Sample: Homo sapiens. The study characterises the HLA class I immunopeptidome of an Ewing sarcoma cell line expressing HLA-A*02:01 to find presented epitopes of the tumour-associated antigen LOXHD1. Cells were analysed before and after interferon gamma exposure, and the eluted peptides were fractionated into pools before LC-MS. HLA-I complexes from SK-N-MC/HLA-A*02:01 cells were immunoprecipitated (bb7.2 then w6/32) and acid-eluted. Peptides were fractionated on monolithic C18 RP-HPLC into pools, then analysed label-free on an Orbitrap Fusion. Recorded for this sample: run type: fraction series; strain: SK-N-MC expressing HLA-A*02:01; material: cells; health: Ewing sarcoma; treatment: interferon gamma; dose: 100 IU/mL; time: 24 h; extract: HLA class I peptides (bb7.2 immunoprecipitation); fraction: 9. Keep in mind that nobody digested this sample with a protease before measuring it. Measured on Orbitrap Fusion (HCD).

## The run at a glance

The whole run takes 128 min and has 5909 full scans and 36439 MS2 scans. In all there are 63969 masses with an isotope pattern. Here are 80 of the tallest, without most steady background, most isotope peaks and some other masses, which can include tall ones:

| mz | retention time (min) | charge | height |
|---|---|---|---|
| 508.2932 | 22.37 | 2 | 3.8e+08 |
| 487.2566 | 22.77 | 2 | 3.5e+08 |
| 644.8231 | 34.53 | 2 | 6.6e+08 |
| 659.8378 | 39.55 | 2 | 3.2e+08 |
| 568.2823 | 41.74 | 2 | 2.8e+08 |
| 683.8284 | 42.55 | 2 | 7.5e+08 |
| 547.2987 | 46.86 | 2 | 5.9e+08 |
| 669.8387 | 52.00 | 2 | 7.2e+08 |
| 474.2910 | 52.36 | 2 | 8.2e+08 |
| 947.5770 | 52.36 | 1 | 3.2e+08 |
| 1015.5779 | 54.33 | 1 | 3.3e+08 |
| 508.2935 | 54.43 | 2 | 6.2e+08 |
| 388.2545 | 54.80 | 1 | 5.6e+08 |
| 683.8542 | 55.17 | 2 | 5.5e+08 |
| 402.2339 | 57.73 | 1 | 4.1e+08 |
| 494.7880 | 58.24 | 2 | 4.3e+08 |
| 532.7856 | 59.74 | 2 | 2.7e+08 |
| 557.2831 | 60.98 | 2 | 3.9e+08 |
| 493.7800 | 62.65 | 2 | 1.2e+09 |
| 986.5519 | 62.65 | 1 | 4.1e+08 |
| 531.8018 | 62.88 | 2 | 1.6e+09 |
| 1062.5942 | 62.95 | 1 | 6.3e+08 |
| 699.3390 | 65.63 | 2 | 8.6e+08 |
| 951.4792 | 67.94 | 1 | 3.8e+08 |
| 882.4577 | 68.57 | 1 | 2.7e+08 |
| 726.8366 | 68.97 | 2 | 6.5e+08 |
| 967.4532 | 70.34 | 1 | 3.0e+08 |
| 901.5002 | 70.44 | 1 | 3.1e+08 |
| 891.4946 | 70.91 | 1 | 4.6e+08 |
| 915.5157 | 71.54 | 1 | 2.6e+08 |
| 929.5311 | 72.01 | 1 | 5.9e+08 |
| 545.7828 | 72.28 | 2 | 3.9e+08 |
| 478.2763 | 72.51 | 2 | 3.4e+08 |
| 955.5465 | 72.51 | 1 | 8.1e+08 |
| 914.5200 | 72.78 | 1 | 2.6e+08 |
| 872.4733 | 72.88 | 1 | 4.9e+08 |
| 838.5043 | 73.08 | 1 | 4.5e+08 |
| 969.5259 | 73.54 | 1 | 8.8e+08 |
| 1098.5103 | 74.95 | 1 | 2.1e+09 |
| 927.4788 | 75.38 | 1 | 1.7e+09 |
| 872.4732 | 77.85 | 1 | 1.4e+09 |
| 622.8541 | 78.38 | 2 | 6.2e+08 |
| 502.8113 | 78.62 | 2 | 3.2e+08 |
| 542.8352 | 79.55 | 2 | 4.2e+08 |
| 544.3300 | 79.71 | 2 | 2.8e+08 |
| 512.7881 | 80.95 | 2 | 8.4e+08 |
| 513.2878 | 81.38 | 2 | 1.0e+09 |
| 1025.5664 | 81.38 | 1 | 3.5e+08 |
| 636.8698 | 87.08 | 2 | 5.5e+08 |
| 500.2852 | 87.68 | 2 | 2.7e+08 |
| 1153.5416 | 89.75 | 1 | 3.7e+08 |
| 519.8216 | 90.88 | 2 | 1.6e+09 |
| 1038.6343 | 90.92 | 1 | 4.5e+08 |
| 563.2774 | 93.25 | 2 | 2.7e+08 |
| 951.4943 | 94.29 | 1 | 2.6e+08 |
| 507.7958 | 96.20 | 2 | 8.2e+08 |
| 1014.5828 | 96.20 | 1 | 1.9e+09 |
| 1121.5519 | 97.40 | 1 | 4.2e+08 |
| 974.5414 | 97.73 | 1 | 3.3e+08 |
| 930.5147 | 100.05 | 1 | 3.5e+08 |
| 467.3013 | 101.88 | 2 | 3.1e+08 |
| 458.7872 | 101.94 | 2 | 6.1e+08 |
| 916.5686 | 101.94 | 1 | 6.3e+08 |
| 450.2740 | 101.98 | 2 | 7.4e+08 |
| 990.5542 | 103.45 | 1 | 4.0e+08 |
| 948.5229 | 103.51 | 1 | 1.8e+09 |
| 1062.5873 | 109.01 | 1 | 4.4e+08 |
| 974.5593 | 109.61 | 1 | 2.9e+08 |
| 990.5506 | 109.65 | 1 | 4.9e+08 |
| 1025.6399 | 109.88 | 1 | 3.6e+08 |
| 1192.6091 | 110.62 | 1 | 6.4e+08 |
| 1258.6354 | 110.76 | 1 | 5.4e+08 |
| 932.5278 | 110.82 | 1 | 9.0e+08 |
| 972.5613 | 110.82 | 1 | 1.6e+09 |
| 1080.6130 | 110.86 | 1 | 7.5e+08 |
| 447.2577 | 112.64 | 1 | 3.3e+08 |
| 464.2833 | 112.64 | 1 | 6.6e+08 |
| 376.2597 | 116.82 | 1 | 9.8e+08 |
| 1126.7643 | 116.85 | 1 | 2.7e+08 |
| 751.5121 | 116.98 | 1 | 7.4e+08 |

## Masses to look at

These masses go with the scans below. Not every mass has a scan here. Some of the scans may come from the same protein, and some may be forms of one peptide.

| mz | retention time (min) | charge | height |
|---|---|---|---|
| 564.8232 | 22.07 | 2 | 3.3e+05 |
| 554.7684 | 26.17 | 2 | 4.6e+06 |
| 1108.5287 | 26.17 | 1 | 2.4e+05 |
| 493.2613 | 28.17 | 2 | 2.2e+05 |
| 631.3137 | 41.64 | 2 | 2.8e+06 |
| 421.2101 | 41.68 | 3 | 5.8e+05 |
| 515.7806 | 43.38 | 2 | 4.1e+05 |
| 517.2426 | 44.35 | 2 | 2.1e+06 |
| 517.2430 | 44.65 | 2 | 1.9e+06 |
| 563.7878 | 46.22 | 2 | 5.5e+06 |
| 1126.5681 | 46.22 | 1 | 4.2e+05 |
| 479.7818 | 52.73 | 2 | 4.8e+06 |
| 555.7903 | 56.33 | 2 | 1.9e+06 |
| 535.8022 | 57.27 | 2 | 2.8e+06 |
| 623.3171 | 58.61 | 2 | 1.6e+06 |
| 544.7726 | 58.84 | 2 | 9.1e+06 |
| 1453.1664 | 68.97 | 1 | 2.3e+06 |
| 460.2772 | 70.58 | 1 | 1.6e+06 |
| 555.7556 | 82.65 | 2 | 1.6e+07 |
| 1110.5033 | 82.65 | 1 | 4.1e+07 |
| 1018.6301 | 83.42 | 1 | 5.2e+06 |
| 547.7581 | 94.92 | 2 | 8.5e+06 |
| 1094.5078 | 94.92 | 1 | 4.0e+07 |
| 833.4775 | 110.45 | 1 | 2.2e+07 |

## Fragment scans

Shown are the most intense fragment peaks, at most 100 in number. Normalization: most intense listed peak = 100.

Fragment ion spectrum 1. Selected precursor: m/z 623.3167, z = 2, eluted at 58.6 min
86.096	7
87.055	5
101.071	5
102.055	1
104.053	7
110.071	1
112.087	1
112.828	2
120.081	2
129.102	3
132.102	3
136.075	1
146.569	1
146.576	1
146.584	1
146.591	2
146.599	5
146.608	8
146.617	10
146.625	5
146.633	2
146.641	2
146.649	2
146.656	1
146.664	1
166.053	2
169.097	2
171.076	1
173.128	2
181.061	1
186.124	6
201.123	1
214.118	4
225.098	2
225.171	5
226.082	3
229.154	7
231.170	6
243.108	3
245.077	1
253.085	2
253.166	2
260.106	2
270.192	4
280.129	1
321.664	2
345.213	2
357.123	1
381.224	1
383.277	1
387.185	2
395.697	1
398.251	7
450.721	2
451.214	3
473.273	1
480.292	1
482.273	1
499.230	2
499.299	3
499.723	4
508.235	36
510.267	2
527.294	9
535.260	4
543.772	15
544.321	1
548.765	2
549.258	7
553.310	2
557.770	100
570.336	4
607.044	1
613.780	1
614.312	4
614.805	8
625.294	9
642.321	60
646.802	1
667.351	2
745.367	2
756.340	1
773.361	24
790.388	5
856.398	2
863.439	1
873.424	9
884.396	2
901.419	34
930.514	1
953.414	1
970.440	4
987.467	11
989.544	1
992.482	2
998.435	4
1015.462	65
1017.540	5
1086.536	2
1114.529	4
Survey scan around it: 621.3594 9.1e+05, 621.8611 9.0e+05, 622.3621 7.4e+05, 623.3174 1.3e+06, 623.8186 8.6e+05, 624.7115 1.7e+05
Assigned peaks:
  86.096 Imm-L/I
  87.055 Imm-N
  101.071 Imm-Q
  102.055 Imm-E
  104.053 Imm-M
  112.087 Imm-R-NH3
  132.102 y1
  186.124 internal NV-CO
  214.118 internal NV
  231.170 y2
  243.108 internal QN
  245.077 internal ED
  253.166 b2-NH3
  260.106 internal MQ
  270.192 b2
  321.664 b5++
  345.213 y3
  381.224 b3-NH3
  387.185 b6++
  398.251 b3
  451.214 b7++
  473.273 y4
  499.230 b8-H2O++
  499.299 a4
  499.723 b8-NH3++
  508.235 b8++
  510.267 b4-NH3
  527.294 b4
  548.765 b9-H2O++
  549.258 b9-NH3++
  557.770 b9++
  614.312 precursor-H2O++
  614.805 precursor-NH3++
  625.294 b5-NH3
  642.321 b5
  745.367 a6
  756.340 b6-NH3
  773.361 b6
  873.424 a7
  884.396 b7-NH3
  901.419 b7
  987.467 a8
  998.435 b8-NH3
  1015.462 b8
  1086.536 a9
  1114.529 b9
Proposed peptide: RLQEDMQNVL
Assignment confidence: confident
Other candidates: nothing close
Protein: Acyl-CoA-binding domain-containing protein 5 (ACBD5, Q5T8D3)

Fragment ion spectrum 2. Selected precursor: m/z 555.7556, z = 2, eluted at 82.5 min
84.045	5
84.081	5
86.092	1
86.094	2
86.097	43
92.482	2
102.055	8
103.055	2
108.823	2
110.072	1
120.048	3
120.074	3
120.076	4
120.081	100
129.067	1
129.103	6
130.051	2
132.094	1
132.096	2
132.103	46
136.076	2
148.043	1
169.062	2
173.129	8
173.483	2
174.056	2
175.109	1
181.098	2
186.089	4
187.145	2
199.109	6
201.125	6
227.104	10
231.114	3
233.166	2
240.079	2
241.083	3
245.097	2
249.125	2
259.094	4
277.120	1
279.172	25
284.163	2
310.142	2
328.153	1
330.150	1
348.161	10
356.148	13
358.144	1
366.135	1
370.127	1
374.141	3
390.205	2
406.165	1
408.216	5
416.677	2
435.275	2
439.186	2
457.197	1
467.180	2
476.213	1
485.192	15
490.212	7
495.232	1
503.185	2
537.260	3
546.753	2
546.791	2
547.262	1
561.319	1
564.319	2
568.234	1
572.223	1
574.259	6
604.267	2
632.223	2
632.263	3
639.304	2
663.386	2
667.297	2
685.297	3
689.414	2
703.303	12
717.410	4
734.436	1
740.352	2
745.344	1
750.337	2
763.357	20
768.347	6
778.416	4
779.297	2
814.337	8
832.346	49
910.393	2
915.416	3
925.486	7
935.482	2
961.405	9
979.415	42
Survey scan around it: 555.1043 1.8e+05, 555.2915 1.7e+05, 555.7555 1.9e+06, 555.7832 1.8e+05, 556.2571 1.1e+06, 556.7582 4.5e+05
Assigned peaks:
  84.045 Imm-E-H2O
  86.097 Imm-L/I
  102.055 Imm-E
  120.081 Imm-F
  132.103 y1
  173.129 a2
  199.109 internal PE-CO
  201.125 b2
  227.104 internal PE
  241.083 internal EE-H2O
  245.097 internal M[Oxidation]P
  249.125 internal EF-CO
  259.094 internal EE
  277.120 internal EF
  279.172 y2
  284.163 b3-CH4SO
  330.150 b3-H2O
  348.161 b3
  356.148 internal PEE
  374.141 internal M[Oxidation]PE
  390.205 y3-H2O
  406.165 internal EEF
  408.216 y3
  485.192 internal PEEE
  503.185 internal M[Oxidation]PEE
  537.260 y4
  546.753 precursor-H2O++
  574.259 b5
  632.263 internal PEEEF
  639.304 b6-CH4SO
  685.297 b6-H2O
  703.303 b6
  745.344 y6-H2O
  763.357 y6
  768.347 b7-CH4SO
  814.337 b7-H2O
  832.346 b7
  910.393 y7
  915.416 b8-CH4SO
  961.405 b8-H2O
  979.415 b8
Proposed peptide: SLM[Oxidation]PEEEFL
Assignment confidence: confident
Other candidates: nothing close
Protein: Splicing factor 3A subunit 1 (SF3A1, Q15459)

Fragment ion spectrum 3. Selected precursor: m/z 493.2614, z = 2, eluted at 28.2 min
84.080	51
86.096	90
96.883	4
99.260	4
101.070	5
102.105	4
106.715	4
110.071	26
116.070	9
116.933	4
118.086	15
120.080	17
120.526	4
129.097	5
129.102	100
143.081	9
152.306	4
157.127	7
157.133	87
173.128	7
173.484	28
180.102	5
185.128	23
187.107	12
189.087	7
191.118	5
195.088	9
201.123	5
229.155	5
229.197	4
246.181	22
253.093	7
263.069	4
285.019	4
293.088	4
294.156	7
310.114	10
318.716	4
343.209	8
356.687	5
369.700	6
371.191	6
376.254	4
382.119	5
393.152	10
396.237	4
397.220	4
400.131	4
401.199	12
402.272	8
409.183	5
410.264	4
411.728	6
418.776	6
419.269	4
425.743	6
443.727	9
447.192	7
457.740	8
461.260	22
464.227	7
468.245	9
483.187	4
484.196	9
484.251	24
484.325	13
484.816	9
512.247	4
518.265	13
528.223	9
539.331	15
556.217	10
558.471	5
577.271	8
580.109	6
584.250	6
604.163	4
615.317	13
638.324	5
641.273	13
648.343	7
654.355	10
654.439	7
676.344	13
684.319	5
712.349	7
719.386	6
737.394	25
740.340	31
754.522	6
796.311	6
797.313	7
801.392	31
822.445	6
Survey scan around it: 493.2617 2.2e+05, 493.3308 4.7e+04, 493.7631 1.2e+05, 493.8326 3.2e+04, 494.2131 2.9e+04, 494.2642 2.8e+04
Assigned peaks:
  84.080 Imm-K-NH3
  86.096 Imm-L/I
  110.071 Imm-H
  118.086 y1
  157.133 a2
  185.128 b2
  229.155 y2-NH3
  246.181 y2
  294.156 internal HGV
  310.114 internal DHG
  400.131 internal M[Oxidation]DH
  401.199 y7++
  402.272 y4
  409.183 internal DHGV
  425.743 y8-CH4SO++
  447.192 b4
  457.740 y8++
  461.260 precursor-CH4SO++
  484.251 precursor-H2O++
  539.331 y5
  577.271 b6-CH4SO
  584.250 b5
  641.273 b6
  654.355 y6
  676.344 b7-CH4SO
  712.349 a7
  737.394 y7-CH4SO
  740.340 b7
  801.392 y7
Proposed peptide: ALM[Oxidation]DHGVKV
Assignment confidence: confident
Other candidates: nothing close
Protein: Amyloid protein-binding protein 2 (APPBP2, Q92624)

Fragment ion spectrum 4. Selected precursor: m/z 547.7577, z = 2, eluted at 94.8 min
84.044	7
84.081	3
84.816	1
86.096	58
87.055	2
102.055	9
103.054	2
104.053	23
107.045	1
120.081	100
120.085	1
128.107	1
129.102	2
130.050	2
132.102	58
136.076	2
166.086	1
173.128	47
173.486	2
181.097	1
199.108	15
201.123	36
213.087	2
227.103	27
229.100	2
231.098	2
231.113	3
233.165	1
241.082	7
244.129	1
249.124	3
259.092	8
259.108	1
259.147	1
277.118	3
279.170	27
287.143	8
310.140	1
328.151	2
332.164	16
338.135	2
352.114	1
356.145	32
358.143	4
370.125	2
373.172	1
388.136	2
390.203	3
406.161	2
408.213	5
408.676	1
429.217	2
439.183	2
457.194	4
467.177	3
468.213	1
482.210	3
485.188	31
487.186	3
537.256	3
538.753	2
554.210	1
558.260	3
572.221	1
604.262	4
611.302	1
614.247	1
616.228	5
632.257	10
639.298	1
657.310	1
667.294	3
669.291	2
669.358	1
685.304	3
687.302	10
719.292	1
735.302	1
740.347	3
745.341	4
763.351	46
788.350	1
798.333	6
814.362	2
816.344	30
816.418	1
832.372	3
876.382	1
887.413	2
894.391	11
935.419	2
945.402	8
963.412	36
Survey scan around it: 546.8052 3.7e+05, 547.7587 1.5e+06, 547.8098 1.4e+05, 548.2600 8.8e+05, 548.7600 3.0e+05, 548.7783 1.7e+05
Against scan 2, this peptide measures about 16.00 Da lighter. The peaks in common include that scan's b2, y1, y2, y3, y4 and y6. Shifted by that mass: that scan's b3 to 332.164, b5 to 558.260, b6 to 687.302, b7 to 816.344, b8 to 963.412.
Assigned peaks:
  84.044 Imm-E-H2O
  86.096 Imm-L/I
  102.055 Imm-E
  104.053 Imm-M
  120.081 Imm-F
  132.102 y1
  173.128 a2
  199.108 internal PE-CO
  201.123 b2
  227.103 internal PE
  229.100 internal MP
  231.098 internal EE-CO
  241.082 internal EE-H2O
  249.124 internal EF-CO
  259.092 internal EE
  259.108 internal EF-H2O
  277.118 internal EF
  279.170 y2
  332.164 b3
  338.135 internal PEE-H2O
  356.145 internal PEE
  358.143 internal MPE
  370.125 internal EEE-H2O
  388.136 internal EEE
  390.203 y3-H2O
  406.161 internal EEF
  408.213 y3
  429.217 b4
  485.188 internal PEEE
  487.186 internal MPEE
  537.256 y4
  538.753 precursor-H2O++
  558.260 b5
  632.257 internal PEEEF
  669.291 b6-H2O
  687.302 b6
  745.341 y6-H2O
  763.351 y6
  788.350 a7
  798.333 b7-H2O
  816.344 b7
  876.382 y7-H2O
  894.391 y7
  935.419 a8
  945.402 b8-H2O
  963.412 b8
Proposed peptide: SLMPEEEFL
Assignment confidence: confident
Other candidates: nothing close
Protein: Splicing factor 3A subunit 1 (SF3A1, Q15459)

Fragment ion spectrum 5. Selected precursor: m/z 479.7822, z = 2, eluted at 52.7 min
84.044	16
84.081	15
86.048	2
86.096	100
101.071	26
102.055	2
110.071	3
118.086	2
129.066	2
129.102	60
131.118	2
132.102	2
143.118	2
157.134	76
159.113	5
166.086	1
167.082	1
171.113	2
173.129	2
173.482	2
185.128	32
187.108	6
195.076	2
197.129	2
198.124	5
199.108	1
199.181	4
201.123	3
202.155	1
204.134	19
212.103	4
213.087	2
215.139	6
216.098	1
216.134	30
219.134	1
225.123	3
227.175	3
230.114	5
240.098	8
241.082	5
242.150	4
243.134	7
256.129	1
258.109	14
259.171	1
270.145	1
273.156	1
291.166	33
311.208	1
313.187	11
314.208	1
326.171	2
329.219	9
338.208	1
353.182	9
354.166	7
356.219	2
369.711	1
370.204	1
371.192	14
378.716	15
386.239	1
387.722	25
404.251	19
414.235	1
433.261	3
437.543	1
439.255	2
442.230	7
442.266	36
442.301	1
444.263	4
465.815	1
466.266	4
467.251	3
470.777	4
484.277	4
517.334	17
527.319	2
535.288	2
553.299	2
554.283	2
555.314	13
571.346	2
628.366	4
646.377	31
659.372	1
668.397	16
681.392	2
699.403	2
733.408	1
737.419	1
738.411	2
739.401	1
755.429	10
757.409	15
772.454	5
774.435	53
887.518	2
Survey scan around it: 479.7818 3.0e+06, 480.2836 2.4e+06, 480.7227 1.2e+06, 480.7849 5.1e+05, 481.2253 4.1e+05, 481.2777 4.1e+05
Assigned peaks:
  84.044 Imm-E-H2O
  84.081 Imm-K-NH3
  86.096 Imm-L/I
  101.071 Imm-Q
  102.055 Imm-E
  157.134 a2
  173.129 internal LS-CO
  185.128 b2
  187.108 y2-NH3
  198.124 internal SK-H2O
  199.181 internal LL-CO
  201.123 internal LS
  204.134 y2
  215.139 internal EL-CO
  216.134 internal SK
  225.123 internal EL-H2O
  227.175 internal LL
  230.114 internal QE-CO
  240.098 internal QE-H2O
  242.150 internal LQ
  243.134 internal EL
  258.109 internal QE
  259.171 y5++
  273.156 y3-H2O
  291.166 y3
  311.208 internal LSK-H2O
  313.187 b3
  314.208 internal LLS
  329.219 internal LSK
  338.208 internal ELL-H2O
  353.182 internal LQE-H2O
  356.219 internal ELL
  371.192 internal LQE
  378.716 y7-H2O++
  386.239 y4-H2O
  387.722 y7++
  404.251 y4
  414.235 a4
  433.261 b8-H2O++
  442.230 b4
  442.266 b8++
  442.301 internal LLSK
  444.263 y8++
  470.777 precursor-H2O++
  484.277 internal LQEL
  517.334 y5
  527.319 a5
  555.314 b5
  628.366 y6-H2O
  646.377 y6
  668.397 b6
  737.419 b7-H2O
  755.429 b7
  757.409 y7-NH3
  774.435 y7
  887.518 y8
Proposed peptide: ALQELLSKG
Assignment confidence: confident
Other candidates: nothing close
Protein: Small ribosomal subunit protein eS25 (RPS25, P62851)

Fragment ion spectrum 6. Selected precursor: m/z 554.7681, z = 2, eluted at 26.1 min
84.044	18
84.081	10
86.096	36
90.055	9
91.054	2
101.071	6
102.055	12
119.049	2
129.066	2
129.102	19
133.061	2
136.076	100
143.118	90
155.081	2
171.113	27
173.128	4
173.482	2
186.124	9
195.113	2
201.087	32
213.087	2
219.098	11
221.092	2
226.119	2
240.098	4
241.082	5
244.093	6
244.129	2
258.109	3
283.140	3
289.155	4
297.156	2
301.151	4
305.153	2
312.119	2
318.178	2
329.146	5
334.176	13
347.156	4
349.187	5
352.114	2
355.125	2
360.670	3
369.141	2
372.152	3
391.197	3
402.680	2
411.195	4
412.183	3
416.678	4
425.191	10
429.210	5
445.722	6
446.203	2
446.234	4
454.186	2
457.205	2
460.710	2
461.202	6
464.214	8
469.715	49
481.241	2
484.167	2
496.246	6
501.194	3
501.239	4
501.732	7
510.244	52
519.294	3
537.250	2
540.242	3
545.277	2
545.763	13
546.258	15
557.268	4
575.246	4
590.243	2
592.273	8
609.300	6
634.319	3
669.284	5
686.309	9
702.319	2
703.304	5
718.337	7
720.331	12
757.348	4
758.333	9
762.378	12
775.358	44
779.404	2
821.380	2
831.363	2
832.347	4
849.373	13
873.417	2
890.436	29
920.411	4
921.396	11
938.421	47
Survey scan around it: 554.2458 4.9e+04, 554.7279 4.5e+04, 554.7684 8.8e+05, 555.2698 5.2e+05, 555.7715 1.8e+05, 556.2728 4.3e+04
Assigned peaks:
  84.044 Imm-E-H2O
  84.081 Imm-K-NH3
  86.096 Imm-L/I
  90.055 y1
  101.071 Imm-Q
  102.055 Imm-E
  136.076 Imm-Y
  143.118 a2
  171.113 b2
  186.124 internal GK
  201.087 y2-H2O
  219.098 y2
  221.092 internal YG
  240.098 internal QE-H2O
  244.093 internal DQ
  244.129 internal KD
  258.109 internal QE
  301.151 internal GKD
  329.146 y3-H2O
  334.176 b3
  347.156 y3
  349.187 internal YGK
  372.152 internal DQQ
  391.197 b4
  429.210 internal GKDQ
  445.722 b8++
  457.205 y4-H2O
  460.710 y8-H2O++
  461.202 y8-NH3++
  464.214 internal YGKD
  469.715 y8++
  501.194 internal DQQE
  501.239 b9-H2O++
  501.732 b9-NH3++
  510.244 b9++
  519.294 b5
  545.763 precursor-H2O++
  546.258 precursor-NH3++
  590.243 y5
  634.319 b6
  718.337 y6
  757.348 y7-H2O
  758.333 y7-NH3
  762.378 b7
  775.358 y7
  873.417 b8-NH3
  890.436 b8
  920.411 y8-H2O
  921.396 y8-NH3
  938.421 y8
Proposed peptide: GLYGKDQQEA
Assignment confidence: confident
Other candidates: nothing close
Protein: Glutathione S-transferase P (GSTP1, P09211)

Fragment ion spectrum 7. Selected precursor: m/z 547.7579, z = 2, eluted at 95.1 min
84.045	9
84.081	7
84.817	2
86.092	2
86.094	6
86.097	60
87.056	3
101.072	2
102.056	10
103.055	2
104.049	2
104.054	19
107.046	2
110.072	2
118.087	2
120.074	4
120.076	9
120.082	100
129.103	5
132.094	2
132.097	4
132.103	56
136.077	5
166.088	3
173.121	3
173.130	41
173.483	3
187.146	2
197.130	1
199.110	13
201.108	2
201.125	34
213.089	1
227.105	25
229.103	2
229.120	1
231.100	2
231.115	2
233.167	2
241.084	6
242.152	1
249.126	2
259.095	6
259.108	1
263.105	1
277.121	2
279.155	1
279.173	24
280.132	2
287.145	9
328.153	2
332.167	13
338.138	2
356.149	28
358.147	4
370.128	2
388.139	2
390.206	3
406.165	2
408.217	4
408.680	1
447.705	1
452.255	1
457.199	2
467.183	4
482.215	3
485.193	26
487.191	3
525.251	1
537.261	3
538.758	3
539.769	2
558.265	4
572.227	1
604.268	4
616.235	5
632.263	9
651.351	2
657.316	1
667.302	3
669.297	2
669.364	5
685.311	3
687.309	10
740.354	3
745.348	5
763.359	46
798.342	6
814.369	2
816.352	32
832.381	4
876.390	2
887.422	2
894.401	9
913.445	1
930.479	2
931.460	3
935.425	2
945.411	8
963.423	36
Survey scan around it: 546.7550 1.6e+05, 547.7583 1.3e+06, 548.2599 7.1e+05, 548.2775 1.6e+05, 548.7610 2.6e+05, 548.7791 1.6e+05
Same precursor as scan 4 and at about the same time. Recurring here: scan 4's b7, b8, y1, y2, y3, y4, y6 and y7.
Assigned peaks:
  84.045 Imm-E-H2O
  86.097 Imm-L/I
  102.056 Imm-E
  104.054 Imm-M
  120.082 Imm-F
  132.103 y1
  173.130 a2
  199.110 internal PE-CO
  201.108 internal MP-CO
  201.125 b2
  227.105 internal PE
  229.103 internal MP
  231.100 internal EE-CO
  241.084 internal EE-H2O
  249.126 internal EF-CO
  259.095 internal EE
  259.108 internal EF-H2O
  277.121 internal EF
  279.173 y2
  332.167 b3
  338.138 internal PEE-H2O
  356.149 internal PEE
  358.147 internal MPE
  370.128 internal EEE-H2O
  388.139 internal EEE
  390.206 y3-H2O
  406.165 internal EEF
  408.217 y3
  485.193 internal PEEE
  487.191 internal MPEE
  537.261 y4
  538.758 precursor-H2O++
  558.265 b5
  632.263 internal PEEEF
  669.297 b6-H2O
  687.309 b6
  745.348 y6-H2O
  763.359 y6
  798.342 b7-H2O
  816.352 b7
  876.390 y7-H2O
  894.401 y7
  935.425 a8
  945.411 b8-H2O
  963.423 b8
Proposed peptide: SLMPEEEFL
Assignment confidence: confident
Other candidates: nothing close
Protein: Splicing factor 3A subunit 1 (SF3A1, Q15459)

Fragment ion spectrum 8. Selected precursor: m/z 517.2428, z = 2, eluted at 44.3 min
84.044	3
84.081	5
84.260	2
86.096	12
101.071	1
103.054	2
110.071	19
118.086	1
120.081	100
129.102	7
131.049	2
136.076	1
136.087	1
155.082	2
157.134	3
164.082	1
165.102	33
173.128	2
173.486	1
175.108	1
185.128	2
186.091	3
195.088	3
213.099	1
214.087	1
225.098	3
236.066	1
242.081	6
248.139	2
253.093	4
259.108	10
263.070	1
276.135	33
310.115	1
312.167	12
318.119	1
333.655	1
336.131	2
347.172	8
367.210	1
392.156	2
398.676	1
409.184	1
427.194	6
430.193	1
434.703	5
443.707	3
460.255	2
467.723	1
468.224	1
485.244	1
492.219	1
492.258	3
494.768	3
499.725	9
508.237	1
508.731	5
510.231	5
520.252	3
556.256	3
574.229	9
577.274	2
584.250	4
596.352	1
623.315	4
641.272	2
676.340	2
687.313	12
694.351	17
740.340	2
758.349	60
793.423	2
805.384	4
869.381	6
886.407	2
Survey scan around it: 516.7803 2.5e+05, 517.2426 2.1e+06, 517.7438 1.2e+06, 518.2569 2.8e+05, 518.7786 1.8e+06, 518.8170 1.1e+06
Assigned peaks:
  84.044 Imm-Q-NH3
  86.096 Imm-L/I
  101.071 Imm-Q
  110.071 Imm-H
  118.086 y1
  120.081 Imm-F
  157.134 internal AL-CO
  175.108 y2
  185.128 internal AL
  195.088 internal HG
  225.098 internal DH-CO
  248.139 a2
  253.093 internal DH
  259.108 b2-NH3
  263.070 internal M[Oxidation]D
  276.135 b2
  310.115 internal DHG
  312.167 y3
  347.172 b3
  409.184 y4-H2O
  427.194 y4
  430.193 b7++
  434.703 y8-H2O++
  443.707 y8++
  460.255 b4
  485.244 precursor-CH4SO++
  508.237 precursor-H2O++
  508.731 precursor-NH3++
  510.231 y5-CH4SO
  574.229 y5
  623.315 y6-CH4SO
  687.313 y6
  694.351 y7-CH4SO
  740.340 y7-H2O
  758.349 y7
  869.381 y8-NH3
  886.407 y8
Proposed peptide: FQALM[Oxidation]DHGV
Assignment confidence: confident
Other candidates: nothing close
Protein: Amyloid protein-binding protein 2 (APPBP2, Q92624)

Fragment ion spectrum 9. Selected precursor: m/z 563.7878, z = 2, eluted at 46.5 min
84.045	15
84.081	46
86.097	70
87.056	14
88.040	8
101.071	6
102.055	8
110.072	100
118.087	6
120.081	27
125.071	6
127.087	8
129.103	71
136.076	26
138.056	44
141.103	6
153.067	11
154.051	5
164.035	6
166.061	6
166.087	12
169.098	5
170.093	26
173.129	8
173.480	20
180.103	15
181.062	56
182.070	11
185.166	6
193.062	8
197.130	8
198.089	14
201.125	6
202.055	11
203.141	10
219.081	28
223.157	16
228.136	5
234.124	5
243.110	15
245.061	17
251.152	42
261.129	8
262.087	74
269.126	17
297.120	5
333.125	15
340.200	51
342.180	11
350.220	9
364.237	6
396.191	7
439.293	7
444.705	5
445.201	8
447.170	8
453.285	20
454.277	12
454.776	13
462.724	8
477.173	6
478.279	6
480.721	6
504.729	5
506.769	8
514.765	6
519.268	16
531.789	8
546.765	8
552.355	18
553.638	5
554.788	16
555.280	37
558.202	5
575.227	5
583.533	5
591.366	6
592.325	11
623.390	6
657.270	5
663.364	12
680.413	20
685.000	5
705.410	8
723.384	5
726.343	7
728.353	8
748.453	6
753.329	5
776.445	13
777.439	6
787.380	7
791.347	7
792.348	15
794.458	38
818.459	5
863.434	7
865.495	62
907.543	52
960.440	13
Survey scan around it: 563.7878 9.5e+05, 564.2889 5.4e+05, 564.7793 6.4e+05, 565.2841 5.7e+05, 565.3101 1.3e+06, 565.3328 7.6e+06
Assigned peaks:
  86.097 Imm-L/I
  87.056 a1
  110.072 Imm-H
  198.089 b2-CH4SO
  203.141 y2
  228.136 internal GAV
  243.110 internal ANG
  245.061 b2-NH3
  262.087 b2
  269.126 b3-CH4SO
  333.125 b3
  340.200 y3
  342.180 internal NGAV
  350.220 internal VIH
  364.237 internal IHL
  447.170 b4
  453.285 y4
  462.724 b9++
  506.769 y10++
  519.268 b10++
  531.789 precursor-CH4SO++
  552.355 y5
  554.788 precursor-H2O++
  555.280 precursor-NH3++
  558.202 b6-NH3
  575.227 b6
  623.390 y6
  657.270 b7-NH3
  680.413 y7
  723.384 b8-CH4SO
  787.380 b8
  794.458 y8
  865.495 y9
Proposed peptide: NM[Oxidation]ANGAVIHLA
Assignment confidence: confident
Other candidates: nothing close
Protein: Splicing factor 3A subunit 1 (SF3A1, Q15459)

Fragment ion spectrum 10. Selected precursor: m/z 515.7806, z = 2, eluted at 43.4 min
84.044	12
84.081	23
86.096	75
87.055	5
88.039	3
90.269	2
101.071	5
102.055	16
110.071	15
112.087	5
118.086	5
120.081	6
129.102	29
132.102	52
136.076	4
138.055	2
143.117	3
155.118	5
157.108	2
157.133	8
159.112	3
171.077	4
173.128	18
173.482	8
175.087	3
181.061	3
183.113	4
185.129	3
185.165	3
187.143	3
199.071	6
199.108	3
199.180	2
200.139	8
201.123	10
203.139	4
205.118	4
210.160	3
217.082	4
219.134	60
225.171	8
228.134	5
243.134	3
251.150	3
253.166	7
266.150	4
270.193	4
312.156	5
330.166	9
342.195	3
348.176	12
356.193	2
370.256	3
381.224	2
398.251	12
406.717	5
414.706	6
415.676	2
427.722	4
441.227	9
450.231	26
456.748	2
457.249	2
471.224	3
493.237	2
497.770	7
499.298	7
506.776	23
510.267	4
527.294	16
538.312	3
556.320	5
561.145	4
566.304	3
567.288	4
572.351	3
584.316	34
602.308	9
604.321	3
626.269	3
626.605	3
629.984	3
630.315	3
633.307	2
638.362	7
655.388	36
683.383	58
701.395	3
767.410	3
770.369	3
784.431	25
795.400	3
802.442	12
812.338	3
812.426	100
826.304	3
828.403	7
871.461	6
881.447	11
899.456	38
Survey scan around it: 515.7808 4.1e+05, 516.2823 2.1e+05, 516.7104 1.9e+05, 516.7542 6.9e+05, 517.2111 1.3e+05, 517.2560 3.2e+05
Assigned peaks:
  84.044 Imm-E-H2O
  86.096 Imm-L/I
  101.071 Imm-Q
  102.055 Imm-E
  112.087 Imm-R-NH3
  132.102 y1
  199.071 internal ES-H2O
  201.123 y2-H2O
  217.082 internal ES
  219.134 y2
  253.166 b2-NH3
  270.193 b2
  330.166 y3-H2O
  342.195 b6++
  348.176 y3
  370.256 a3
  381.224 b3-NH3
  398.251 b3
  406.717 b7++
  441.227 b8-H2O++
  450.231 b8++
  499.298 a4
  506.776 precursor-H2O++
  510.267 b4-NH3
  527.294 b4
  556.320 a5
  566.304 b5-H2O
  567.288 b5-NH3
  584.316 b5
  633.307 y6
  655.388 a6
  683.383 b6
  784.431 a7
  795.400 b7-NH3
  812.426 b7
  871.461 a8
  881.447 b8-H2O
  899.456 b8
Proposed peptide: RIQEGVESL
Assignment confidence: confident
Other candidates: nothing close
Protein: Propionyl-CoA carboxylase beta chain, mitochondrial (PCCB, P05166)

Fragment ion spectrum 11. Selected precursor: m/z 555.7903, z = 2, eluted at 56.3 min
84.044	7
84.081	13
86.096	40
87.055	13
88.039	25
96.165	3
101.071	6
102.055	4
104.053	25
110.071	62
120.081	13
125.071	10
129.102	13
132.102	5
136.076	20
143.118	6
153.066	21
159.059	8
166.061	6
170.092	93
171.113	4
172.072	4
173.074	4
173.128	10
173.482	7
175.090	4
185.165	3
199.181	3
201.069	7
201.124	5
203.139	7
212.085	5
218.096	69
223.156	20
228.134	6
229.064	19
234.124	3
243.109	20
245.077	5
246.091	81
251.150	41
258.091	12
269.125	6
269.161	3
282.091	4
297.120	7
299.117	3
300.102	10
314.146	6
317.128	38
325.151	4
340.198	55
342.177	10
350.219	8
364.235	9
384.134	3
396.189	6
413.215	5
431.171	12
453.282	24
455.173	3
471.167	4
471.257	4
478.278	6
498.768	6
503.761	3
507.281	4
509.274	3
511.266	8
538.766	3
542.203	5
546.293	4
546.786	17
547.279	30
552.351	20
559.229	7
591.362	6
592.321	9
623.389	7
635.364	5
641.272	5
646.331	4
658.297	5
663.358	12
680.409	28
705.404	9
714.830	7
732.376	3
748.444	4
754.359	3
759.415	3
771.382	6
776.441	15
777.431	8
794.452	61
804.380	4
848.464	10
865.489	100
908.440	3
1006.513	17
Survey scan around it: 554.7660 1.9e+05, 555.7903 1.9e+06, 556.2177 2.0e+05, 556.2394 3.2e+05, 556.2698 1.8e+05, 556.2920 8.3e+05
Relative to scan 9, this peptide measures about 15.99 Da lighter. Recurring here: that scan's y2, y3, y4, y5, y6, y7, y8 and y9. Shifted by that mass: scan 9's b2 to 246.091, b3 to 317.128, b4 to 431.171, b6 to 559.229, b8 to 771.382.
Assigned peaks:
  86.096 Imm-L/I
  87.055 a1
  104.053 Imm-M
  110.071 Imm-H
  143.118 internal AV-CO
  171.113 internal AV
  172.072 internal NG
  203.139 y2
  218.096 a2
  223.156 internal IH-CO
  228.134 internal GAV
  229.064 b2-NH3
  243.109 internal ANG
  246.091 b2
  251.150 internal IH
  299.117 b3-H2O
  300.102 b3-NH3
  314.146 internal ANGA
  317.128 b3
  340.198 y3
  342.177 internal NGAV
  350.219 internal VIH
  364.235 internal IHL
  431.171 b4
  453.282 y4
  471.167 b5-NH3
  498.768 y10++
  511.266 b10++
  542.203 b6-NH3
  546.786 precursor-H2O++
  547.279 precursor-NH3++
  552.351 y5
  559.229 b6
  623.389 y6
  641.272 b7-NH3
  658.297 b7
  680.409 y7
  754.359 b8-NH3
  771.382 b8
  777.431 y8-NH3
  794.452 y8
  848.464 y9-NH3
  865.489 y9
  908.440 b9
Proposed peptide: NMANGAVIHLA
Assignment confidence: confident
Other candidates: nothing close
Protein: Splicing factor 3A subunit 1 (SF3A1, Q15459)

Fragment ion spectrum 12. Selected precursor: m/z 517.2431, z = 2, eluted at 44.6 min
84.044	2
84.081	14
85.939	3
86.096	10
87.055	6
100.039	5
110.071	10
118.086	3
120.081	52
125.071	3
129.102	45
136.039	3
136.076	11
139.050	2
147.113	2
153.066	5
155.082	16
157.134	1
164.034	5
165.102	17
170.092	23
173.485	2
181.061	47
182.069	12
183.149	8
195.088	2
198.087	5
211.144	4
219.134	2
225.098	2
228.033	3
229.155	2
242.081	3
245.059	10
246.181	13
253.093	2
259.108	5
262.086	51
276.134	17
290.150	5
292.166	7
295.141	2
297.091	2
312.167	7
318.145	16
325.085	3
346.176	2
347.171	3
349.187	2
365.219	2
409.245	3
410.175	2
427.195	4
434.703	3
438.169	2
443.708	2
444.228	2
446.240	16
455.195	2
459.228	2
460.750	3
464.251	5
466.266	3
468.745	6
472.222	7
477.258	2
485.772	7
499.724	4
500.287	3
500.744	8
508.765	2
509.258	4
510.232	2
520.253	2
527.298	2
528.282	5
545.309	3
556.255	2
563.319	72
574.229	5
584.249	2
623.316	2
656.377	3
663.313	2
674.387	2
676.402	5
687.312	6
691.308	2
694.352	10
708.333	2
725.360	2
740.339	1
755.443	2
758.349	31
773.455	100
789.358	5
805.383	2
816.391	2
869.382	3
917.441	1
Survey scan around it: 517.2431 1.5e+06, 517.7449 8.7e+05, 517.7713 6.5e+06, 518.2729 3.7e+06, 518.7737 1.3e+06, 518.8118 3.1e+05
Same precursor as scan 8 and at about the same time. Recurring here: that scan's b3, y1, y3, y4, y5, y6, y7 and y8++.
Assigned peaks:
  84.044 Imm-Q-NH3
  86.096 Imm-L/I
  110.071 Imm-H
  118.086 y1
  120.081 Imm-F
  259.108 b2-NH3
  276.134 b2
  312.167 y3
  347.171 b3
  427.195 y4
  434.703 y8-H2O++
  443.708 y8++
  510.232 y5-CH4SO
  574.229 y5
  623.316 y6-CH4SO
  687.312 y6
  694.352 y7-CH4SO
  740.339 y7-H2O
  758.349 y7
  869.382 y8-NH3
Proposed peptide: FQALM[Oxidation]DHGV
Assignment confidence: confident
Other candidates: nothing close
Protein: Amyloid protein-binding protein 2 (APPBP2, Q92624)
Probably co-isolated: NM[Oxidation]PLPGYKV (2+, m/z 517.77): y2 246.181, b2 262.086, y3 409.245, y4 466.266, b4 472.222, y5 563.319, y6 676.402, y7 773.455, b7 789.358

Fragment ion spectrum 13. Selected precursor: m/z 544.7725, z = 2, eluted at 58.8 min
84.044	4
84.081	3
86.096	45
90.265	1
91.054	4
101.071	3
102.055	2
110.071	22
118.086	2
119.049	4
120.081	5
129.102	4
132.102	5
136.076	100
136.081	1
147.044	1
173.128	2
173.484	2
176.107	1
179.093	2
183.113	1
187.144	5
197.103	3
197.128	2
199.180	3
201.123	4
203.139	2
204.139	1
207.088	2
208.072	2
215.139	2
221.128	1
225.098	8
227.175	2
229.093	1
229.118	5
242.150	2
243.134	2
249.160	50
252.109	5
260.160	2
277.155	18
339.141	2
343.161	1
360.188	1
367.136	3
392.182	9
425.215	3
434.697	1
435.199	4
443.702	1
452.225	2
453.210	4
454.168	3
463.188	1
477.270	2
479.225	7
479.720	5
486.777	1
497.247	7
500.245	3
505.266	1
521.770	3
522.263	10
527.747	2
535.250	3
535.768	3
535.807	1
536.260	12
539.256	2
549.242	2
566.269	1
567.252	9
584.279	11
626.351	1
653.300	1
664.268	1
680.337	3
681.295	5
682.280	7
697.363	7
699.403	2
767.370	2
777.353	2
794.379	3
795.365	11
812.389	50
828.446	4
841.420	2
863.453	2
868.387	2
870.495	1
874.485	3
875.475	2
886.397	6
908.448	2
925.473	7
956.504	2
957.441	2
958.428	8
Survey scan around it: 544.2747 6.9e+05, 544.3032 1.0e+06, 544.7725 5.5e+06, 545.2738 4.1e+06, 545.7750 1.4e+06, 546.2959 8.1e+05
Assigned peaks:
  86.096 Imm-L/I
  110.071 Imm-H
  132.102 y1
  136.076 Imm-Y
  173.128 internal LS-CO
  183.113 internal LS-H2O
  197.103 internal SH-CO
  201.123 internal LS
  207.088 internal SH-H2O
  225.098 internal SH
  229.093 internal NN
  229.118 y2-NH3
  249.160 a2
  252.109 internal HN
  277.155 b2
  339.141 internal SHN
  343.161 y3-NH3
  360.188 y3
  392.182 b3
  452.225 internal LSHN
  453.210 internal DLSH
  477.270 a4
  479.225 b8++
  497.247 y4
  505.266 b4
  535.768 precursor-H2O++
  536.260 precursor-NH3++
  566.269 y5-H2O
  567.252 y5-NH3
  584.279 y5
  680.337 y6-NH3
  697.363 y6
  794.379 y7-H2O
  795.365 y7-NH3
  812.389 y7
  908.448 y8-NH3
  925.473 y8
  957.441 b8
Proposed peptide: YLDLSHNNL
Assignment confidence: confident
Other candidates: nothing close
Protein: Volume-regulated anion channel subunit LRRC8A (LRRC8A, Q8IWT6)

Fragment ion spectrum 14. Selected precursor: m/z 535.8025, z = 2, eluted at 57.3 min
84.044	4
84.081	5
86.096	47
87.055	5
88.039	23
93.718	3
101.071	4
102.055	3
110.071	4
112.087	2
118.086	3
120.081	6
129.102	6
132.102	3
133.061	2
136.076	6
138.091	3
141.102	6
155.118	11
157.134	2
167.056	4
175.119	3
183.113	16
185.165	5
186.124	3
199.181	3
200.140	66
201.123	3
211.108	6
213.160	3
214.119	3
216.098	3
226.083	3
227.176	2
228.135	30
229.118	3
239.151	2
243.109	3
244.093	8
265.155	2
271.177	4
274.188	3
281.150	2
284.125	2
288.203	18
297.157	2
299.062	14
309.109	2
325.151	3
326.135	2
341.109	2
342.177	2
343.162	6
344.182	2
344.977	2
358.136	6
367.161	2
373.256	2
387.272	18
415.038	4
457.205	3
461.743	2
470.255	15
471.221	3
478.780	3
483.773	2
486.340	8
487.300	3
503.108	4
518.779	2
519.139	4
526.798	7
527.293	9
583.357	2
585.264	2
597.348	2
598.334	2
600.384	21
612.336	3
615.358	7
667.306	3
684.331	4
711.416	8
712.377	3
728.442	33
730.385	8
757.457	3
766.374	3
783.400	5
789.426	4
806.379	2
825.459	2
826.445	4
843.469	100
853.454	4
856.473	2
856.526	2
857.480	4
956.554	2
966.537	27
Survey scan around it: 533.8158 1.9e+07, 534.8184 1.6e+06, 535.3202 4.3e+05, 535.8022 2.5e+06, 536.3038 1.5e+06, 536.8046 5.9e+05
Assigned peaks:
  84.044 Imm-Q-NH3
  86.096 Imm-L/I
  87.055 a1
  88.039 Imm-D
  101.071 Imm-Q
  112.087 Imm-R-NH3
  132.102 y1
  186.124 internal NV-CO
  200.140 a2
  201.123 internal LD-CO
  211.108 b2-NH3
  214.119 internal NV
  216.098 internal DQ-CO
  228.135 b2
  229.118 internal LD
  243.109 internal QN
  244.093 internal DQ
  271.177 y2-NH3
  288.203 y2
  325.151 b3-H2O
  326.135 b3-NH3
  342.177 internal QNV
  343.162 b3
  358.136 internal DQN
  387.272 y3
  457.205 internal DQNV
  461.743 b8-NH3++
  470.255 b8++
  471.221 b4
  478.780 y8++
  486.340 y4
  526.798 precursor-H2O++
  527.293 precursor-NH3++
  583.357 y5-NH3
  585.264 b5
  600.384 y5
  667.306 b6-NH3
  684.331 b6
  711.416 y6-NH3
  728.442 y6
  766.374 b7-NH3
  783.400 b7
  825.459 y7-H2O
  826.445 y7-NH3
  843.469 y7
  956.554 y8
Proposed peptide: NLDQNVVRL
Assignment confidence: confident
Other candidates: nothing close
Protein: Zinc finger protein 251 (ZNF251, Q9BRH9)

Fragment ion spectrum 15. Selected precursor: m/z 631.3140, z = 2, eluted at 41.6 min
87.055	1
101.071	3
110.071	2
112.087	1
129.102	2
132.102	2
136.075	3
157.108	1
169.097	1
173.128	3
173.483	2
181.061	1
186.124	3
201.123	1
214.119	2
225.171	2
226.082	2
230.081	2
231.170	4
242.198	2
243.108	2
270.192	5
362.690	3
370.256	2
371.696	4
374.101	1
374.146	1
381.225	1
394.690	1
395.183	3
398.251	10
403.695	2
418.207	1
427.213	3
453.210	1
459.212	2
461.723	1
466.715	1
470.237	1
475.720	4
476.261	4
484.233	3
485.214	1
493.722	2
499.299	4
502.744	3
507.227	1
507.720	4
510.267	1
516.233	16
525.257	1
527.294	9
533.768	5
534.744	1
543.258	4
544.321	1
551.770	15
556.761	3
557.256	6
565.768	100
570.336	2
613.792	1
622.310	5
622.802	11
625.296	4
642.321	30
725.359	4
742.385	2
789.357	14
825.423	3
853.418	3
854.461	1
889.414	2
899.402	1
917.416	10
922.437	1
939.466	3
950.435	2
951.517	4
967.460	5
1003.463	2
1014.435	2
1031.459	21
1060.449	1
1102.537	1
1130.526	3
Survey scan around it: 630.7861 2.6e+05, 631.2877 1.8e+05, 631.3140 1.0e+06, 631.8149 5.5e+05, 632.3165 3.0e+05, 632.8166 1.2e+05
Relative to scan 1, the neutral mass is about 15.99 Da heavier. Recurring here: scan 1's b2, b3, b4, b5, y1 and y2. Shifted by that mass, divided by the ion's charge: scan 1's b6 to 789.357, b6++ to 395.183, b7 to 917.416, b7++ to 459.212, b8 to 1031.459.
Assigned peaks:
  87.055 Imm-N
  101.071 Imm-Q
  112.087 Imm-R-NH3
  132.102 y1
  186.124 internal NV-CO
  214.119 internal NV
  231.170 y2
  242.198 a2
  243.108 internal QN
  270.192 b2
  370.256 a3
  381.225 b3-NH3
  395.183 b6++
  398.251 b3
  459.212 b7++
  499.299 a4
  507.227 b8-H2O++
  507.720 b8-NH3++
  510.267 b4-NH3
  516.233 b8++
  527.294 b4
  556.761 b9-H2O++
  557.256 b9-NH3++
  565.768 b9++
  622.310 precursor-H2O++
  622.802 precursor-NH3++
  625.296 b5-NH3
  642.321 b5
  725.359 b6-CH4SO
  789.357 b6
  853.418 b7-CH4SO
  899.402 b7-H2O
  917.416 b7
  967.460 b8-CH4SO
  1003.463 a8
  1014.435 b8-NH3
  1031.459 b8
  1102.537 a9
  1130.526 b9
Proposed peptide: RLQEDM[Oxidation]QNVL
Assignment confidence: confident
Other candidates: nothing close
Protein: Acyl-CoA-binding domain-containing protein 5 (ACBD5, Q5T8D3)

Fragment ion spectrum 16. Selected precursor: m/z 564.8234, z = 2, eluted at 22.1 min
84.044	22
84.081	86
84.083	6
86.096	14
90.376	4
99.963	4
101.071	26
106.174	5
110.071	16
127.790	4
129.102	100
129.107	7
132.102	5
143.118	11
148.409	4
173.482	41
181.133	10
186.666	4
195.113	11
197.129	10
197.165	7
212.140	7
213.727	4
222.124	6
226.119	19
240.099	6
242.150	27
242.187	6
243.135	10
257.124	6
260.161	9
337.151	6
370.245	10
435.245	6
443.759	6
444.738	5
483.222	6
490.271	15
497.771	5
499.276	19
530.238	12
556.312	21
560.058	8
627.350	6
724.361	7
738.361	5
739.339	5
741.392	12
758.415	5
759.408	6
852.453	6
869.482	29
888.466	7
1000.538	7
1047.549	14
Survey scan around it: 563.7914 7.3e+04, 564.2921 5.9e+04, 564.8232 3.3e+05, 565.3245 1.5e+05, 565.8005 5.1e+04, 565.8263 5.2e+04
Assigned peaks:
  84.044 Imm-E-H2O
  84.081 Imm-K-NH3
  86.096 Imm-L/I
  101.071 Imm-Q
  132.102 y1
  242.150 y2-H2O
  242.187 b2
  243.135 y2-NH3
  260.161 y2
  370.245 b3
  435.245 b7++
  490.271 b8-H2O++
  499.276 b8++
  556.312 precursor-NH3++
  627.350 b5
  724.361 b6-NH3
  741.392 b6
  759.408 y6
  852.453 b7-NH3
  869.482 b7
  1000.538 y8
Proposed peptide: KLQQENKQL
Assignment confidence: confident
Other candidates: nothing close
Protein: Sodium channel and clathrin linker 1 (SCLT1, Q96NL6)

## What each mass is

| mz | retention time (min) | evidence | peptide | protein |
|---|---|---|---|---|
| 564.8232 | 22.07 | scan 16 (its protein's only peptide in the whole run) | KLQQENKQL | SCLT1 (rests on one peptide) |
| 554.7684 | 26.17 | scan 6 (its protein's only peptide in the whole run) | GLYGKDQQEA | GSTP1 (rests on one peptide) |
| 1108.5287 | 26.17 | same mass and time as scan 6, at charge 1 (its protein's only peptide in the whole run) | GLYGKDQQEA | GSTP1 (rests on one peptide) |
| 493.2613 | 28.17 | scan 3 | ALM[Oxidation]DHGVKV | APPBP2 |
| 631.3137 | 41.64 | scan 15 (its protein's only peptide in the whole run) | RLQEDM[Oxidation]QNVL | ACBD5 (rests on one peptide) |
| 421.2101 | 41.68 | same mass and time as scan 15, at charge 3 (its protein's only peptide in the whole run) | RLQEDM[Oxidation]QNVL | ACBD5 (rests on one peptide) |
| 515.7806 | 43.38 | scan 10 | RIQEGVESL | PCCB |
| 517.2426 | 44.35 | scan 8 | FQALM[Oxidation]DHGV | APPBP2 |
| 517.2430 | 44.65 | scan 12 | FQALM[Oxidation]DHGV | APPBP2 |
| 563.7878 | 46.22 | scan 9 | NM[Oxidation]ANGAVIHLA | SF3A1 |
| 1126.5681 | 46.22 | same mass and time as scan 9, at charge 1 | NM[Oxidation]ANGAVIHLA | SF3A1 |
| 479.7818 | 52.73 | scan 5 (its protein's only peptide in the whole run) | ALQELLSKG | RPS25 (rests on one peptide) |
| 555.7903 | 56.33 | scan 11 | NMANGAVIHLA | SF3A1 |
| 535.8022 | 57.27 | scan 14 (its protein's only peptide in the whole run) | NLDQNVVRL | ZNF251 (rests on one peptide) |
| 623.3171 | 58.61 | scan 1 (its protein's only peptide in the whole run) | RLQEDMQNVL | ACBD5 (rests on one peptide) |
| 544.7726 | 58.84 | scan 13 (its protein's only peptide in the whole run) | YLDLSHNNL | LRRC8A (rests on one peptide) |
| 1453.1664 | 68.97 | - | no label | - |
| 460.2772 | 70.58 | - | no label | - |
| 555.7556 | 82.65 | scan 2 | SLM[Oxidation]PEEEFL | SF3A1 |
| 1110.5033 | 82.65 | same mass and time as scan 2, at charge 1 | SLM[Oxidation]PEEEFL | SF3A1 |
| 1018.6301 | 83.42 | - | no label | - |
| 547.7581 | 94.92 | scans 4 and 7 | SLMPEEEFL | SF3A1 |
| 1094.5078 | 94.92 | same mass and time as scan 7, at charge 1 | SLMPEEEFL | SF3A1 |
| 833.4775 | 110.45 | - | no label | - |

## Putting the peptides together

- Scans 2, 4, 7, 9 and 11: 2 peptides of Splicing factor 3A subunit 1 (SF3A1, Q15459). These scans cover residues 690-698 and 774-784 of its 793 residues.
- Scans 3, 8 and 12: 2 peptides of Amyloid protein-binding protein 2 (APPBP2, Q92624). These scans cover residues 83-93 of its 585 residues.